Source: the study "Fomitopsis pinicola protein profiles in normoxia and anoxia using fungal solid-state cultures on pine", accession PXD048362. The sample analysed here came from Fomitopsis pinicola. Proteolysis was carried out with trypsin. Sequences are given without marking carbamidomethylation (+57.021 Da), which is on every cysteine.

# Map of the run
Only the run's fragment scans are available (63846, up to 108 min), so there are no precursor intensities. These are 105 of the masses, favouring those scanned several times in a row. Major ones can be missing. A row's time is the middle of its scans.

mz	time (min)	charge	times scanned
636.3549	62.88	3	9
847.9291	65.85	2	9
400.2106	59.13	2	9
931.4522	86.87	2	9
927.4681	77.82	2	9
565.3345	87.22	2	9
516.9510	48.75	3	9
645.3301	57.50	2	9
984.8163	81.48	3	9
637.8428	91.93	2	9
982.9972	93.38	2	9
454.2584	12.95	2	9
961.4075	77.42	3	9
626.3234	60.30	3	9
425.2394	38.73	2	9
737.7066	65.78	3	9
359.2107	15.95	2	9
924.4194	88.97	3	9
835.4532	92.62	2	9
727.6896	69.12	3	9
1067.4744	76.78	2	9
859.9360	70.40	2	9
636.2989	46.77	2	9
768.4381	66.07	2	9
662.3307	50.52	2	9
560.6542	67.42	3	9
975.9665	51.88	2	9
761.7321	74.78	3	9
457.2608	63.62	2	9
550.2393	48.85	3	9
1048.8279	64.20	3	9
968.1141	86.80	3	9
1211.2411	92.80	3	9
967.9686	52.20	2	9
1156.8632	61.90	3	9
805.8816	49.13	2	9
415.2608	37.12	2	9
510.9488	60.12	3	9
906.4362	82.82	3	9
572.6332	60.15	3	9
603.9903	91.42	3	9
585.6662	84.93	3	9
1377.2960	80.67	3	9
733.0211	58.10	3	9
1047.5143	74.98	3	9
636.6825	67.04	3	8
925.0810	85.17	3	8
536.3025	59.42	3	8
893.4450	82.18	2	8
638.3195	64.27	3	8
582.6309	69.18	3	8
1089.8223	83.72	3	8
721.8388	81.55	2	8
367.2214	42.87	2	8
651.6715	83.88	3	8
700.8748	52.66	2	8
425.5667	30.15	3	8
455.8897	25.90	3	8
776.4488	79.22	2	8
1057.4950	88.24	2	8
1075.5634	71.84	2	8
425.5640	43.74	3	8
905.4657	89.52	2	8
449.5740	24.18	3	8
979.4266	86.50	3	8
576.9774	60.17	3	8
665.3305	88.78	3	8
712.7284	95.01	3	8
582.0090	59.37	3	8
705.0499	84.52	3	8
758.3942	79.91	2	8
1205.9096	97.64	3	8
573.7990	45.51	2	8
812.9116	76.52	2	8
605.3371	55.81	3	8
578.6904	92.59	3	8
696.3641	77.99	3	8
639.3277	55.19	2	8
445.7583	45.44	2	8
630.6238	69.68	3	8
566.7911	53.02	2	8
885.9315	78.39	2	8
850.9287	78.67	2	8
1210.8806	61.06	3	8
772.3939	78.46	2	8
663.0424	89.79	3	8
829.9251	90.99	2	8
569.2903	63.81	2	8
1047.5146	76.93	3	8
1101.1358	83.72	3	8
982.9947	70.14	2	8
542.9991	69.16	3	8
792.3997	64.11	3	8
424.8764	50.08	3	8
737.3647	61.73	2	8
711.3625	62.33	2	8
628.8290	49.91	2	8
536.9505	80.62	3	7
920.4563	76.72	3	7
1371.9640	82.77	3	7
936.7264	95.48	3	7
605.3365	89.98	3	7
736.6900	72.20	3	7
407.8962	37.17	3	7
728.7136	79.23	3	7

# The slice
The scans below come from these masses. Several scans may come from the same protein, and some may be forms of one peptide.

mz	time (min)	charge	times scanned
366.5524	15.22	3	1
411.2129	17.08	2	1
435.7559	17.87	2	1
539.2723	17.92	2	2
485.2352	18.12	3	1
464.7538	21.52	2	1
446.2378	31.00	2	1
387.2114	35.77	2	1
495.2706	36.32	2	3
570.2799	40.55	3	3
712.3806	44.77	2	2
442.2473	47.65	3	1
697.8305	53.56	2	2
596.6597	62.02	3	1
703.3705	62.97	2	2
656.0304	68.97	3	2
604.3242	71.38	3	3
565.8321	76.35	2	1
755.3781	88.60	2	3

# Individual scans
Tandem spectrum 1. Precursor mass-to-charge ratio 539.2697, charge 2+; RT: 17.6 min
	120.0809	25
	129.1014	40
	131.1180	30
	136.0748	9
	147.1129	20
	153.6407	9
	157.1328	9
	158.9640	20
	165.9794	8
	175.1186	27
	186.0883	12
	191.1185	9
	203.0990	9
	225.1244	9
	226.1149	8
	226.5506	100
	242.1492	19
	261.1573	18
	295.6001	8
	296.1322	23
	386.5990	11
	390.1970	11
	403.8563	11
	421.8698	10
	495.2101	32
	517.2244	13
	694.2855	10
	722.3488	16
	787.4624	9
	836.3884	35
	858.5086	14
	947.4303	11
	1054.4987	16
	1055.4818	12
Proposed sequence: IQNANFENK (prob. 99%)
Protein: Mitochondrial carrier (DAEQUDRAFT_731515, A0A165M8E5, Daedalea quercina)
Assigned peaks:
* 120.0809 = immonium F
* 129.1014 = y1-H2O
* 147.1129 = y1
* 225.1244 = b2-NH3
* 242.1492 = b2
* 261.1573 = y2
* 390.1970 = y3
* 722.3488 = y6
* 836.3884 = y7
* 947.4303 = y8-NH3

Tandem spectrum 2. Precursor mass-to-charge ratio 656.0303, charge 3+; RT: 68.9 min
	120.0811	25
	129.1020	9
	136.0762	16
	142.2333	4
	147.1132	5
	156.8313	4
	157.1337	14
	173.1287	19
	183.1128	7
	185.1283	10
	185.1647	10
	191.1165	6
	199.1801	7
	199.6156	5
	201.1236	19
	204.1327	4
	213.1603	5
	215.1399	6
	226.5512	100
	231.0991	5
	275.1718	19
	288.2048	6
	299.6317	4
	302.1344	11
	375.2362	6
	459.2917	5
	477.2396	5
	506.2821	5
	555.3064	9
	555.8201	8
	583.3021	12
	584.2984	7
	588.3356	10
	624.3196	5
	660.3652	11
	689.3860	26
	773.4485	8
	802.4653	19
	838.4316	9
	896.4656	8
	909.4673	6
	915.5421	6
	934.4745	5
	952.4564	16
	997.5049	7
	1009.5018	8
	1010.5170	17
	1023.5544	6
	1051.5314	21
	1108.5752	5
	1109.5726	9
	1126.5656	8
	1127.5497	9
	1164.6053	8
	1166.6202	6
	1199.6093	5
Proposed sequence: FANLHPGGTGVLLTEAIAGK (prob. 99%)
Protein: Cytochrome b5 heme-binding domain-containing protein (FOMPIDRAFT_1028852, S8FPH1, Fomitopsis schrenkii)
Assigned peaks:
* 120.0811 = immonium F
* 129.1020 = y1-H2O
* 147.1132 = y1
* 191.1165 = a2
* 204.1327 = y2
* 275.1718 = y3
* 302.1344 = int(TEA)
* 459.2917 = y5
* 555.3064 = a5
* 583.3021 = b5
* 588.3356 = y6
* 689.3860 = y7
* 802.4653 = y8
* 915.5421 = y9
* 952.4564 = b10
* 1051.5314 = b11
* 1164.6053 = b12

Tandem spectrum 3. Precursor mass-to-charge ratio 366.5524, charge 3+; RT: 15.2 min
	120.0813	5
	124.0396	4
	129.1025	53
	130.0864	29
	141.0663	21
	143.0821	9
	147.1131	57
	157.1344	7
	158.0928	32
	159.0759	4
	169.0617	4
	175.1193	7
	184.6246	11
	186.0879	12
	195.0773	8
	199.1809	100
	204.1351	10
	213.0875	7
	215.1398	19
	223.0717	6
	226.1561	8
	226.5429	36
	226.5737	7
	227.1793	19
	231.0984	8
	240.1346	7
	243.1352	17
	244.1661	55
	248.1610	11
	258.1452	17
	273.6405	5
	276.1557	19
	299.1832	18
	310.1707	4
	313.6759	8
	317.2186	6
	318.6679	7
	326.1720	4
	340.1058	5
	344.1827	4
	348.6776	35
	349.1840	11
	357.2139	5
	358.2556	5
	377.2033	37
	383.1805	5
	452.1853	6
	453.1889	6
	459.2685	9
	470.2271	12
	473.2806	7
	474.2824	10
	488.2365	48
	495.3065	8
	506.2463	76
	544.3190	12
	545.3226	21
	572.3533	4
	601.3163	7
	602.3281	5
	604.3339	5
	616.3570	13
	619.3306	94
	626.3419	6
Proposed sequence: ARAPVANTLGK (prob. 65%)
Protein: Cytochrome b5 heme-binding domain-containing protein (FOMPIDRAFT_1028852, S8FPH1, Fomitopsis schrenkii), if the peptide is right
Assigned peaks:
* 129.1025 = y1-H2O
* 130.0864 = y1-NH3
* 147.1131 = y1
* 204.1351 = y2
* 258.1452 = y5-NH3++
* 299.1832 = b3
* 317.2186 = y3
* 495.3065 = b5

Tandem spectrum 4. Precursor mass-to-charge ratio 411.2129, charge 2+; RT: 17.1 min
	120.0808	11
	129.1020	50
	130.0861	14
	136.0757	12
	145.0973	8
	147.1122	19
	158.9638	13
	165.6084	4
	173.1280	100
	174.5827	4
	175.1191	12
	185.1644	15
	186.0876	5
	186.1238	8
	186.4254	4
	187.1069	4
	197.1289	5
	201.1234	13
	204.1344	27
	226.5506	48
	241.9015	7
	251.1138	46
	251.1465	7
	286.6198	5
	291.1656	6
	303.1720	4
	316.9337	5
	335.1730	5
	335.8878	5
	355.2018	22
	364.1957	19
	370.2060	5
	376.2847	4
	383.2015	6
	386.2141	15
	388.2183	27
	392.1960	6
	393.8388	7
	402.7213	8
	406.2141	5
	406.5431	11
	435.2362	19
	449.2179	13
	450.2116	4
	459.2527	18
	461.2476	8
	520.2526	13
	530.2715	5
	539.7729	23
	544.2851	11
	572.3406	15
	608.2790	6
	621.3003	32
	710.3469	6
Proposed sequence: SITAGGMGK (prob. 99%)
Protein: Cytochrome b5 heme-binding domain-containing protein (FOMPIDRAFT_1028852, S8FPH1, Fomitopsis schrenkii)
Assigned peaks:
* 129.1020 = y1-H2O
* 130.0861 = y1-NH3
* 147.1122 = y1
* 173.1280 = a2
* 186.0876 = int(AGG)
* 186.1238 = y2-H2O
* 187.1069 = y2-NH3
* 201.1234 = b2
* 204.1344 = y2
* 335.1730 = y3
* 355.2018 = b4-H2O
* 392.1960 = y4
* 449.2179 = y5
* 520.2526 = y6
* 621.3003 = y7

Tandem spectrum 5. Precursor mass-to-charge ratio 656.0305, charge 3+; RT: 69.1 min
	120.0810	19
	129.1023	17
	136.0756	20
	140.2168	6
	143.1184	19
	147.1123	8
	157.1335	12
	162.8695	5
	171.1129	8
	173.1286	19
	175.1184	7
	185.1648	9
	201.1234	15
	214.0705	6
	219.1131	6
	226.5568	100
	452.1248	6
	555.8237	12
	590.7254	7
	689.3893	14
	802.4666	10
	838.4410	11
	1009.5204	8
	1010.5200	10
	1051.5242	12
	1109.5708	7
Same precursor as scan 2 and at about the same time. Shared peaks include that scan's b11, y1, y7 and y8.
Proposed sequence: FANLHPGGTGVLLTEAIAGK (prob. 90%)
Protein: Cytochrome b5 heme-binding domain-containing protein (FOMPIDRAFT_1028852, S8FPH1, Fomitopsis schrenkii)
Assigned peaks:
* 120.0810 = immonium F
* 129.1023 = y1-H2O
* 147.1123 = y1
* 219.1131 = b2
* 689.3893 = y7
* 802.4666 = y8
* 1051.5242 = b11

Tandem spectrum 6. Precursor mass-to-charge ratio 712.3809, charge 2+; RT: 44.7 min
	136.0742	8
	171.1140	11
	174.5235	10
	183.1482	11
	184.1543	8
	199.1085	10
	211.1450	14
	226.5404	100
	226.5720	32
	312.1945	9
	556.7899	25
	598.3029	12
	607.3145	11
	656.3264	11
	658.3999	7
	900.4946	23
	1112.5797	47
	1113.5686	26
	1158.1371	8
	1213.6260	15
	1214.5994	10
Proposed sequence: LPTPDGGQEVIAAR (prob. 90%)
Protein: Nudix hydrolase domain-containing protein (FOMPIDRAFT_1037232, S8E6M2, Fomitopsis schrenkii)
Assigned peaks:
* 171.1140 = int(PT-CO)
* 183.1482 = a2
* 199.1085 = int(PT)
* 211.1450 = b2
* 312.1945 = b3
* 556.7899 = y11++
* 598.3029 = y12-H2O++
* 607.3145 = y12++
* 658.3999 = y6
* 900.4946 = y9
* 1112.5797 = y11
* 1213.6260 = y12

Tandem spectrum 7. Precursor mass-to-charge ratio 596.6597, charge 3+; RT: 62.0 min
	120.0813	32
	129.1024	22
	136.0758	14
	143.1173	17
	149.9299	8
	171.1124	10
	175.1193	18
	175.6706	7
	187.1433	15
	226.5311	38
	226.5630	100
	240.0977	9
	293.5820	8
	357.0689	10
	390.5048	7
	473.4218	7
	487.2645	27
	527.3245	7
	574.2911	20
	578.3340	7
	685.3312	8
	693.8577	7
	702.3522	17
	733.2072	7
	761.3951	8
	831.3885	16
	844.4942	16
Proposed sequence: VKLDAVAFIEQSPSQR (prob. 90%)
Protein: Diphthine--ammonia ligase (FOMPIDRAFT_49117, S8EHP2, Fomitopsis schrenkii)
Assigned peaks:
* 120.0813 = immonium F
* 175.1193 = y1
* 487.2645 = y4
* 527.3245 = b5
* 574.2911 = y5
* 685.3312 = y6-NH3
* 702.3522 = y6
* 831.3885 = y7
* 844.4942 = b8

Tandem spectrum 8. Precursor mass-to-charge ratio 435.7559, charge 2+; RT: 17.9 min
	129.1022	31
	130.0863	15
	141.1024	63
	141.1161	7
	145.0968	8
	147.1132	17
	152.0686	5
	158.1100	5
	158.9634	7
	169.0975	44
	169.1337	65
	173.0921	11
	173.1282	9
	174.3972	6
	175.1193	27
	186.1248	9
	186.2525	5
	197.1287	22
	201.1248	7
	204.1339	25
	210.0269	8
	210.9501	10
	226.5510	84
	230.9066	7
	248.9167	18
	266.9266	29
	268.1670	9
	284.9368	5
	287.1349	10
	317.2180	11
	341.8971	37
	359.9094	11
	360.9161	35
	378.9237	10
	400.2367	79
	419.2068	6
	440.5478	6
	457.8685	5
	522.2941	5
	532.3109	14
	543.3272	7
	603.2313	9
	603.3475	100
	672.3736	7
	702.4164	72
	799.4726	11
Proposed sequence: APVANTLGK (prob. 99%)
Protein: Cytochrome b5 heme-binding domain-containing protein (FOMPIDRAFT_1028852, S8FPH1, Fomitopsis schrenkii)
Assigned peaks:
* 129.1022 = y1-H2O
* 130.0863 = y1-NH3
* 141.1024 = a2
* 147.1132 = y1
* 169.0975 = b2
* 169.1337 = int(PV-CO)
* 186.1248 = y2-H2O
* 197.1287 = int(PV)
* 201.1248 = y4-NH3++
* 204.1339 = y2
* 268.1670 = b3
* 287.1349 = int(ANT)
* 317.2180 = y3
* 400.2367 = y8++
* 532.3109 = y5
* 603.3475 = y6
* 702.4164 = y7
* 799.4726 = y8

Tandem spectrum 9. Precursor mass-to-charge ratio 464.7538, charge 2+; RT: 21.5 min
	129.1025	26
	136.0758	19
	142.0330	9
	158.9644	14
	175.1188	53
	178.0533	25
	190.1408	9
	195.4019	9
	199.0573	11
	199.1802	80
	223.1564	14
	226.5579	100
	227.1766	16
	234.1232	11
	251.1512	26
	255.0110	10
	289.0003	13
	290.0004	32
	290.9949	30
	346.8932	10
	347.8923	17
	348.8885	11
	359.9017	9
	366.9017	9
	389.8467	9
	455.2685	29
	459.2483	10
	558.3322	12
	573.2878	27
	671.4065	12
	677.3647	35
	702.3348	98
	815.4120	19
Proposed sequence: LIENFHR (prob. 85%)
Protein: Cytochrome b5 heme-binding domain-containing protein (FOMPIDRAFT_1028852, S8FPH1, Fomitopsis schrenkii)
Assigned peaks:
* 175.1188 = y1
* 199.1802 = a2
* 227.1766 = b2
* 459.2483 = y3
* 573.2878 = y4
* 702.3348 = y5
* 815.4120 = y6

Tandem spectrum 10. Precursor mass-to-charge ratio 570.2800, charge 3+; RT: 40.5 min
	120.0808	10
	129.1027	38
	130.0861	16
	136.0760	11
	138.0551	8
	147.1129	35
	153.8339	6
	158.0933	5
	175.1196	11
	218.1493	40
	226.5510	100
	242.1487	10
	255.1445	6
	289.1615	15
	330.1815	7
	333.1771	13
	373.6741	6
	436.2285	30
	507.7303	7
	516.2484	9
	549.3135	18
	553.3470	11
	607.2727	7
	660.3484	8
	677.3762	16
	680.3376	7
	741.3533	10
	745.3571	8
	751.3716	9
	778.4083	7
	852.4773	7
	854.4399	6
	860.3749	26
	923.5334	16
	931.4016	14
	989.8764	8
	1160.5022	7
Proposed sequence: TGRETAEDATQIFGGR (prob. 99%)
Protein: Cytochrome b5 heme-binding domain-containing protein (FOMPIDRAFT_1028852, S8FPH1, Fomitopsis schrenkii)
Assigned peaks:
* 120.0808 = immonium F
* 158.0933 = b3++
* 175.1196 = y1
* 289.1615 = y3
* 436.2285 = y4
* 507.7303 = b10-H2O++
* 549.3135 = y5
* 660.3484 = y6-NH3
* 677.3762 = y6
* 745.3571 = b7
* 778.4083 = y7
* 860.3749 = b8
* 931.4016 = b9
* 1160.5022 = b11

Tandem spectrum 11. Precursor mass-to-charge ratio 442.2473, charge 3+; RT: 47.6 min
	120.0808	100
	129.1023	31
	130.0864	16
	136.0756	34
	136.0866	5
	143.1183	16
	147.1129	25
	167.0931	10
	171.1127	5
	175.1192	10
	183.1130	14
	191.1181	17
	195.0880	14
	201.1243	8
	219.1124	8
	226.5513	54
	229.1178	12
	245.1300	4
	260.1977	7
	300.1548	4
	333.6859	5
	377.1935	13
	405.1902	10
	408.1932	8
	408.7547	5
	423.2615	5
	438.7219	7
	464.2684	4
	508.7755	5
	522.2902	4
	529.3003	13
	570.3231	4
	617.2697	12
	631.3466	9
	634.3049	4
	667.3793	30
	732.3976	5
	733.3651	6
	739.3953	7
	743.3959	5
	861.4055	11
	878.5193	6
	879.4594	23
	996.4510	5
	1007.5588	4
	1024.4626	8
Proposed sequence: FAVEVIHPDAVK (prob. 99%)
Protein: Cytochrome b5 heme-binding domain-containing protein (FOMPIDRAFT_1028852, S8FPH1, Fomitopsis schrenkii)
Assigned peaks:
* 120.0808 = immonium F
* 129.1023 = y1-H2O
* 130.0864 = y1-NH3
* 147.1129 = y1
* 191.1181 = a2
* 219.1124 = b2
* 300.1548 = int(AVE)
* 333.6859 = y6++
* 529.3003 = y5
* 878.5193 = y8
* 1007.5588 = y9

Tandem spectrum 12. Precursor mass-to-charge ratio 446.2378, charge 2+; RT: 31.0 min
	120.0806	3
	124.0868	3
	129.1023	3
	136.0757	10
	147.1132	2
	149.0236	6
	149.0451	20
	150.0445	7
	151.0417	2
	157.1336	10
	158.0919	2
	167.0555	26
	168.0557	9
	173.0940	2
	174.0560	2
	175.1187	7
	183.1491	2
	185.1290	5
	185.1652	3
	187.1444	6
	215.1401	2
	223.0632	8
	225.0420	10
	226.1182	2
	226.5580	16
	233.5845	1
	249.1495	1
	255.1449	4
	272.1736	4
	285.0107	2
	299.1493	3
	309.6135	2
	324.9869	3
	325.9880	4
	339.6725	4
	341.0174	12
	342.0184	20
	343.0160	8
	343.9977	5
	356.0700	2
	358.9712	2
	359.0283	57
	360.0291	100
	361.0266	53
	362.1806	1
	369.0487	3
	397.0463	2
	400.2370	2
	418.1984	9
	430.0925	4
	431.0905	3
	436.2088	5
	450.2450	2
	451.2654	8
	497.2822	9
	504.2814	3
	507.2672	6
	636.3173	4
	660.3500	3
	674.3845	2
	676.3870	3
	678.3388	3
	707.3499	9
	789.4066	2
Proposed sequence: ALAEGAFGR (prob. 90%)
Protein: Nudix hydrolase domain-containing protein (FOMPIDRAFT_1037232, S8E6M2, Fomitopsis schrenkii)
Assigned peaks:
* 120.0806 = immonium F
* 157.1336 = a2
* 158.0919 = y1-NH3
* 175.1187 = y1
* 185.1290 = b2
* 362.1806 = y3-NH3
* 450.2450 = y4
* 507.2672 = y5
* 636.3173 = y6
* 707.3499 = y7

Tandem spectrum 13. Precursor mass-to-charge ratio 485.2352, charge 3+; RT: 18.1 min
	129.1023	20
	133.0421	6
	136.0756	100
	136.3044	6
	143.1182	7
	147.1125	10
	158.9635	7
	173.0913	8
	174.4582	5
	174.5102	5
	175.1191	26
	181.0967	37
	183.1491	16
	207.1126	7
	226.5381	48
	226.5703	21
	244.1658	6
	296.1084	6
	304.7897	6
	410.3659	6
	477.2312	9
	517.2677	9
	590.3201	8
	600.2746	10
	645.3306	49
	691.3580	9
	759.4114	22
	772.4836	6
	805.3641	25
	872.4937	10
Proposed sequence: unidentified

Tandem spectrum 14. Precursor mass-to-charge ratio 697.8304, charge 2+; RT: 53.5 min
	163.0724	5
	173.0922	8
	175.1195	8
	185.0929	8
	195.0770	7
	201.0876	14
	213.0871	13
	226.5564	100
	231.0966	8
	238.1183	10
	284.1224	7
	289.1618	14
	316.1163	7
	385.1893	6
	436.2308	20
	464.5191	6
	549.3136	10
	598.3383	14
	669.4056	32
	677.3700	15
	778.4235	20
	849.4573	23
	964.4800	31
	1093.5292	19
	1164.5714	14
Compared with scan 10, this peptide measures about 314.17 Da lighter. Recurring here: scan 10's y1, y3, y4, y5, y6 and y7.
Proposed sequence: ETAEDATQIFGGR (prob. 99%)
Protein: Cytochrome b5 heme-binding domain-containing protein (FOMPIDRAFT_1028852, S8FPH1, Fomitopsis schrenkii)
Assigned peaks:
* 173.0922 = int(TA)
* 175.1195 = y1
* 201.0876 = int(AE)
* 213.0871 = b2-H2O
* 231.0966 = b2
* 284.1224 = b3-H2O
* 289.1618 = y3
* 316.1163 = int(AED)
* 436.2308 = y4
* 549.3136 = y5
* 677.3700 = y6
* 778.4235 = y7
* 849.4573 = y8
* 964.4800 = y9
* 1093.5292 = y10
* 1164.5714 = y11

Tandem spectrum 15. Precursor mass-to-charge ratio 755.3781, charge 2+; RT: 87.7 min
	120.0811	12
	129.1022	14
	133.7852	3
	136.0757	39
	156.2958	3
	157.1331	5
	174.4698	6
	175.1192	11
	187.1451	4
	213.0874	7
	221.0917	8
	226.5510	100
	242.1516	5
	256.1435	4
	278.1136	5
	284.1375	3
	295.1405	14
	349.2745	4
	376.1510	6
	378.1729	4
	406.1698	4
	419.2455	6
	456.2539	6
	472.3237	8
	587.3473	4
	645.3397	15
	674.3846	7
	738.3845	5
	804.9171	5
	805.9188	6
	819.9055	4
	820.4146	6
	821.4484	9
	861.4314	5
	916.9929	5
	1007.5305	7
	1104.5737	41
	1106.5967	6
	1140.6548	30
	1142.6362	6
Proposed sequence: YGGQPWFSDIIAR (prob. 99%)
Protein: Mitochondrial carrier (DAEQUDRAFT_731515, A0A165M8E5, Daedalea quercina)
Assigned peaks:
* 120.0811 = immonium F
* 136.0757 = immonium Y
* 175.1192 = y1
* 221.0917 = b2
* 278.1136 = b3
* 406.1698 = b4
* 472.3237 = y4
* 587.3473 = y5
* 645.3397 = y11++
* 674.3846 = y6
* 821.4484 = y7
* 1007.5305 = y8
* 1104.5737 = y9

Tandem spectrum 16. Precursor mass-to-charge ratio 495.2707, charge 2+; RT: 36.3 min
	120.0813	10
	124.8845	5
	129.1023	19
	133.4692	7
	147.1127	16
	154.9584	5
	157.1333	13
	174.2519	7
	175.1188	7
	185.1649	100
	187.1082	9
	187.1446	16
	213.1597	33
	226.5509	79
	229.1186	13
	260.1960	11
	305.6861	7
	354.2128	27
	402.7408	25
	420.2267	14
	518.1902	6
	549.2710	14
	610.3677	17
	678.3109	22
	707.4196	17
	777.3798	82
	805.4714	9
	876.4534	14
Proposed sequence: LVVEECLK (prob. 99%)
Protein: Cytochrome b5 heme-binding domain-containing protein (FOMPIDRAFT_1028852, S8FPH1, Fomitopsis schrenkii)
Assigned peaks:
* 129.1023 = y1-H2O
* 147.1127 = y1
* 185.1649 = a2
* 213.1597 = b2
* 229.1186 = int(VE)
* 260.1960 = y2
* 420.2267 = y3
* 518.1902 = int(VEEC)
* 549.2710 = y4
* 678.3109 = y5
* 777.3798 = y6
* 876.4534 = y7

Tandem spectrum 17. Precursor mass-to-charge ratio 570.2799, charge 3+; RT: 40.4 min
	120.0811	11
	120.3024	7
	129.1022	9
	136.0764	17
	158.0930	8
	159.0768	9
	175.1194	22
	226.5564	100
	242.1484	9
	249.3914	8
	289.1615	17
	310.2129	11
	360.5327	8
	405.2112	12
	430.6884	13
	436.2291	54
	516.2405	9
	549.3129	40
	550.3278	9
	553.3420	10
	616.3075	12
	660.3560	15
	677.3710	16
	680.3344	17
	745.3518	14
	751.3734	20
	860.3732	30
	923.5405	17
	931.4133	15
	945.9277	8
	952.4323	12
The same precursor as scan 10 and at about the same time. Recurring here: scan 10's b7, b8, b9, y1, y3, y4, y5 and y6.
Proposed sequence: TGRETAEDATQIFGGR (prob. 99%)
Protein: Cytochrome b5 heme-binding domain-containing protein (FOMPIDRAFT_1028852, S8FPH1, Fomitopsis schrenkii)
Assigned peaks:
* 120.0811 = immonium F
* 158.0930 = b3++
* 159.0768 = b2
* 175.1194 = y1
* 242.1484 = int(QI)
* 289.1615 = y3
* 430.6884 = b8++
* 436.2291 = y4
* 549.3129 = y5
* 616.3075 = b6
* 660.3560 = y6-NH3
* 677.3710 = y6
* 745.3518 = b7
* 860.3732 = b8
* 931.4133 = b9

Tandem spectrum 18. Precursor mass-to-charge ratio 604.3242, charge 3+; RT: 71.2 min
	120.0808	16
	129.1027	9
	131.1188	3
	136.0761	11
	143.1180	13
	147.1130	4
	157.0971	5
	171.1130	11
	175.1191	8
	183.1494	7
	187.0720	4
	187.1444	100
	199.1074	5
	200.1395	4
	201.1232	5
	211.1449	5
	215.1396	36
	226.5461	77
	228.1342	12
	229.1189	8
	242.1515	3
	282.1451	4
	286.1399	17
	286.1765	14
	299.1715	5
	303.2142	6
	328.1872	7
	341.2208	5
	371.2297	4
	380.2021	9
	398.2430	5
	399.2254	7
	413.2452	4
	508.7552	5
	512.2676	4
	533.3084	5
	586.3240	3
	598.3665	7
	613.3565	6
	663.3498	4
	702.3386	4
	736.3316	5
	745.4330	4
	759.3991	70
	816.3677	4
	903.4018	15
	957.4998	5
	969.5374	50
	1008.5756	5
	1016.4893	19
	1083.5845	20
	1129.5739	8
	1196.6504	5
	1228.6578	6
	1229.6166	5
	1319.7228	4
Proposed sequence: VGQGLQVILSNFNHER (prob. 90%)
Protein: Cytochrome b5 heme-binding domain-containing protein (FOMPIDRAFT_1028852, S8FPH1, Fomitopsis schrenkii)
Assigned peaks:
* 120.0808 = immonium F
* 129.1027 = a2
* 157.0971 = b2
* 175.1191 = y1
* 508.7552 = y8++
* 702.3386 = y5
* 816.3677 = y6
* 903.4018 = y7
* 1016.4893 = y8
* 1129.5739 = y9
* 1228.6578 = y10
Looks chimeric with: TLAVDLLNPLPETEKR/3 at m/z 603.68, with b2 215.1396, b3 286.1765, y2 303.2142, b6 613.3565, y6 759.3991, y8 969.5374, y9 1083.5845

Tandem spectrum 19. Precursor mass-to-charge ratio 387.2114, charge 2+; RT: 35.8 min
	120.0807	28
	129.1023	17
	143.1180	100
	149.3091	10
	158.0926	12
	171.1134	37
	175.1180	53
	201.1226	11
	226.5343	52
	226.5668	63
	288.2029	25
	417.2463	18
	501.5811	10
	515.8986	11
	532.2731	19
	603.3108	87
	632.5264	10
Proposed sequence: GLADELR (prob. 90%)
Protein: ARM repeat-containing protein (DAEQUDRAFT_727172, A0A165Q4F7, Daedalea quercina)
Assigned peaks:
* 143.1180 = a2
* 158.0926 = y1-NH3
* 171.1134 = b2
* 175.1180 = y1
* 288.2029 = y2
* 417.2463 = y3
* 532.2731 = y4
* 603.3108 = y5

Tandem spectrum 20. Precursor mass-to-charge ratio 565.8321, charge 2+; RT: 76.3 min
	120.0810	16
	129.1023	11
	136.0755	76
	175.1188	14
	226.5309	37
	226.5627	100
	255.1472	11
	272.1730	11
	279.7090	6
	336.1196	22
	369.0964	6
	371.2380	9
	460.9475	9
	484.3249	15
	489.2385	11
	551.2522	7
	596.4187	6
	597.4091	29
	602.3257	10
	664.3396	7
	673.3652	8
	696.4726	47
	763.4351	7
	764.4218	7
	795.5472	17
Proposed sequence: DGYVVILVPR (prob. 99%)
Protein: Cytochrome b5 heme-binding domain-containing protein (FOMPIDRAFT_1028852, S8FPH1, Fomitopsis schrenkii)
Assigned peaks:
* 136.0755 = immonium Y
* 175.1188 = y1
* 255.1472 = y2-NH3
* 272.1730 = y2
* 336.1196 = b3
* 371.2380 = y3
* 484.3249 = y4
* 597.4091 = y5
* 696.4726 = y6
* 795.5472 = y7
Looks chimeric with: ANIHDIVQEAIENAR/3 at m/z 564.96, with y4 489.2385, y5 602.3257, b6 664.3396, y6 673.3652

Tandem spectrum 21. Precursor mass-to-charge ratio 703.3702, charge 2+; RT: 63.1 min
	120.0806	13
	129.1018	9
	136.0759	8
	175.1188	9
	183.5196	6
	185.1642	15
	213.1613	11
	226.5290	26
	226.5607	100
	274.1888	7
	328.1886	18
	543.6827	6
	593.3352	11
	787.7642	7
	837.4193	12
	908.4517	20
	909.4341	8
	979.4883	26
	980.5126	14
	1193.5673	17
Proposed sequence: VLDVAAEDAYALR (prob. 99%)
Protein: Aromatic-L-amino-acid decarboxylase (FOMPIDRAFT_1022928, S8FVR1, Fomitopsis schrenkii)
Assigned peaks:
* 136.0759 = immonium Y
* 175.1188 = y1
* 185.1642 = a2
* 213.1613 = b2
* 328.1886 = b3
* 593.3352 = y5
* 837.4193 = y7
* 908.4517 = y8
* 979.4883 = y9
* 1193.5673 = y11

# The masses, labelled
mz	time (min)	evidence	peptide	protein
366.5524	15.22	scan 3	ARAPVANTLGK (uncertain)	Cytochrome b5 heme-binding domain-containing protein (S8FPH1), if the peptide is right
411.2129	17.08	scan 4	SITAGGMGK	Cytochrome b5 heme-binding domain-containing protein (S8FPH1)
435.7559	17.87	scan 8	APVANTLGK	Cytochrome b5 heme-binding domain-containing protein (S8FPH1)
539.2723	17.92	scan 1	IQNANFENK	Mitochondrial carrier (A0A165M8E5)
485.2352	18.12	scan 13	unknown	-
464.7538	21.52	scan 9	LIENFHR	Cytochrome b5 heme-binding domain-containing protein (S8FPH1)
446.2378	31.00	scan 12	ALAEGAFGR	Nudix hydrolase domain-containing protein (S8E6M2)
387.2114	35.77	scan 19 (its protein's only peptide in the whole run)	GLADELR	ARM repeat-containing protein (A0A165Q4F7) (rests on one peptide)
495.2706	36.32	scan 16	LVVEECLK	Cytochrome b5 heme-binding domain-containing protein (S8FPH1)
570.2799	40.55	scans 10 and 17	TGRETAEDATQIFGGR	Cytochrome b5 heme-binding domain-containing protein (S8FPH1)
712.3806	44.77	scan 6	LPTPDGGQEVIAAR	Nudix hydrolase domain-containing protein (S8E6M2)
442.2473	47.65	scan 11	FAVEVIHPDAVK	Cytochrome b5 heme-binding domain-containing protein (S8FPH1)
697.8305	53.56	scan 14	ETAEDATQIFGGR	Cytochrome b5 heme-binding domain-containing protein (S8FPH1)
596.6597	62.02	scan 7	VKLDAVAFIEQSPSQR	Diphthine--ammonia ligase (S8EHP2)
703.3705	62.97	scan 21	VLDVAAEDAYALR	Aromatic-L-amino-acid decarboxylase (S8FVR1)
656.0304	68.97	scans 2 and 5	FANLHPGGTGVLLTEAIAGK	Cytochrome b5 heme-binding domain-containing protein (S8FPH1)
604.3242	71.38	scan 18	VGQGLQVILSNFNHER	Cytochrome b5 heme-binding domain-containing protein (S8FPH1)
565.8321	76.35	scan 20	DGYVVILVPR	Cytochrome b5 heme-binding domain-containing protein (S8FPH1)
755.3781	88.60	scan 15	YGGQPWFSDIIAR	Mitochondrial carrier (A0A165M8E5)

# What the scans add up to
- Scans 1 and 15: 2 peptides of Mitochondrial carrier (DAEQUDRAFT_731515, A0A165M8E5, Daedalea quercina). These scans cover residues 92-104 and 239-247 of its 299 residues.
- Scans 2, 4, 5, 8, 9, 10, 11, 14, 16, 17, 18 and 20: 10 peptides of Cytochrome b5 heme-binding domain-containing protein (FOMPIDRAFT_1028852, S8FPH1, Fomitopsis schrenkii). These scans cover residues 36-55, 132-143, 301-310, 339-363, 376-383 and 452-483 of its 516 residues. Scan 3 may belong here too.
- Scans 6 and 12: 2 peptides of Nudix hydrolase domain-containing protein (FOMPIDRAFT_1037232, S8E6M2, Fomitopsis schrenkii). These scans cover residues 164-177 and 225-233 of its 306 residues.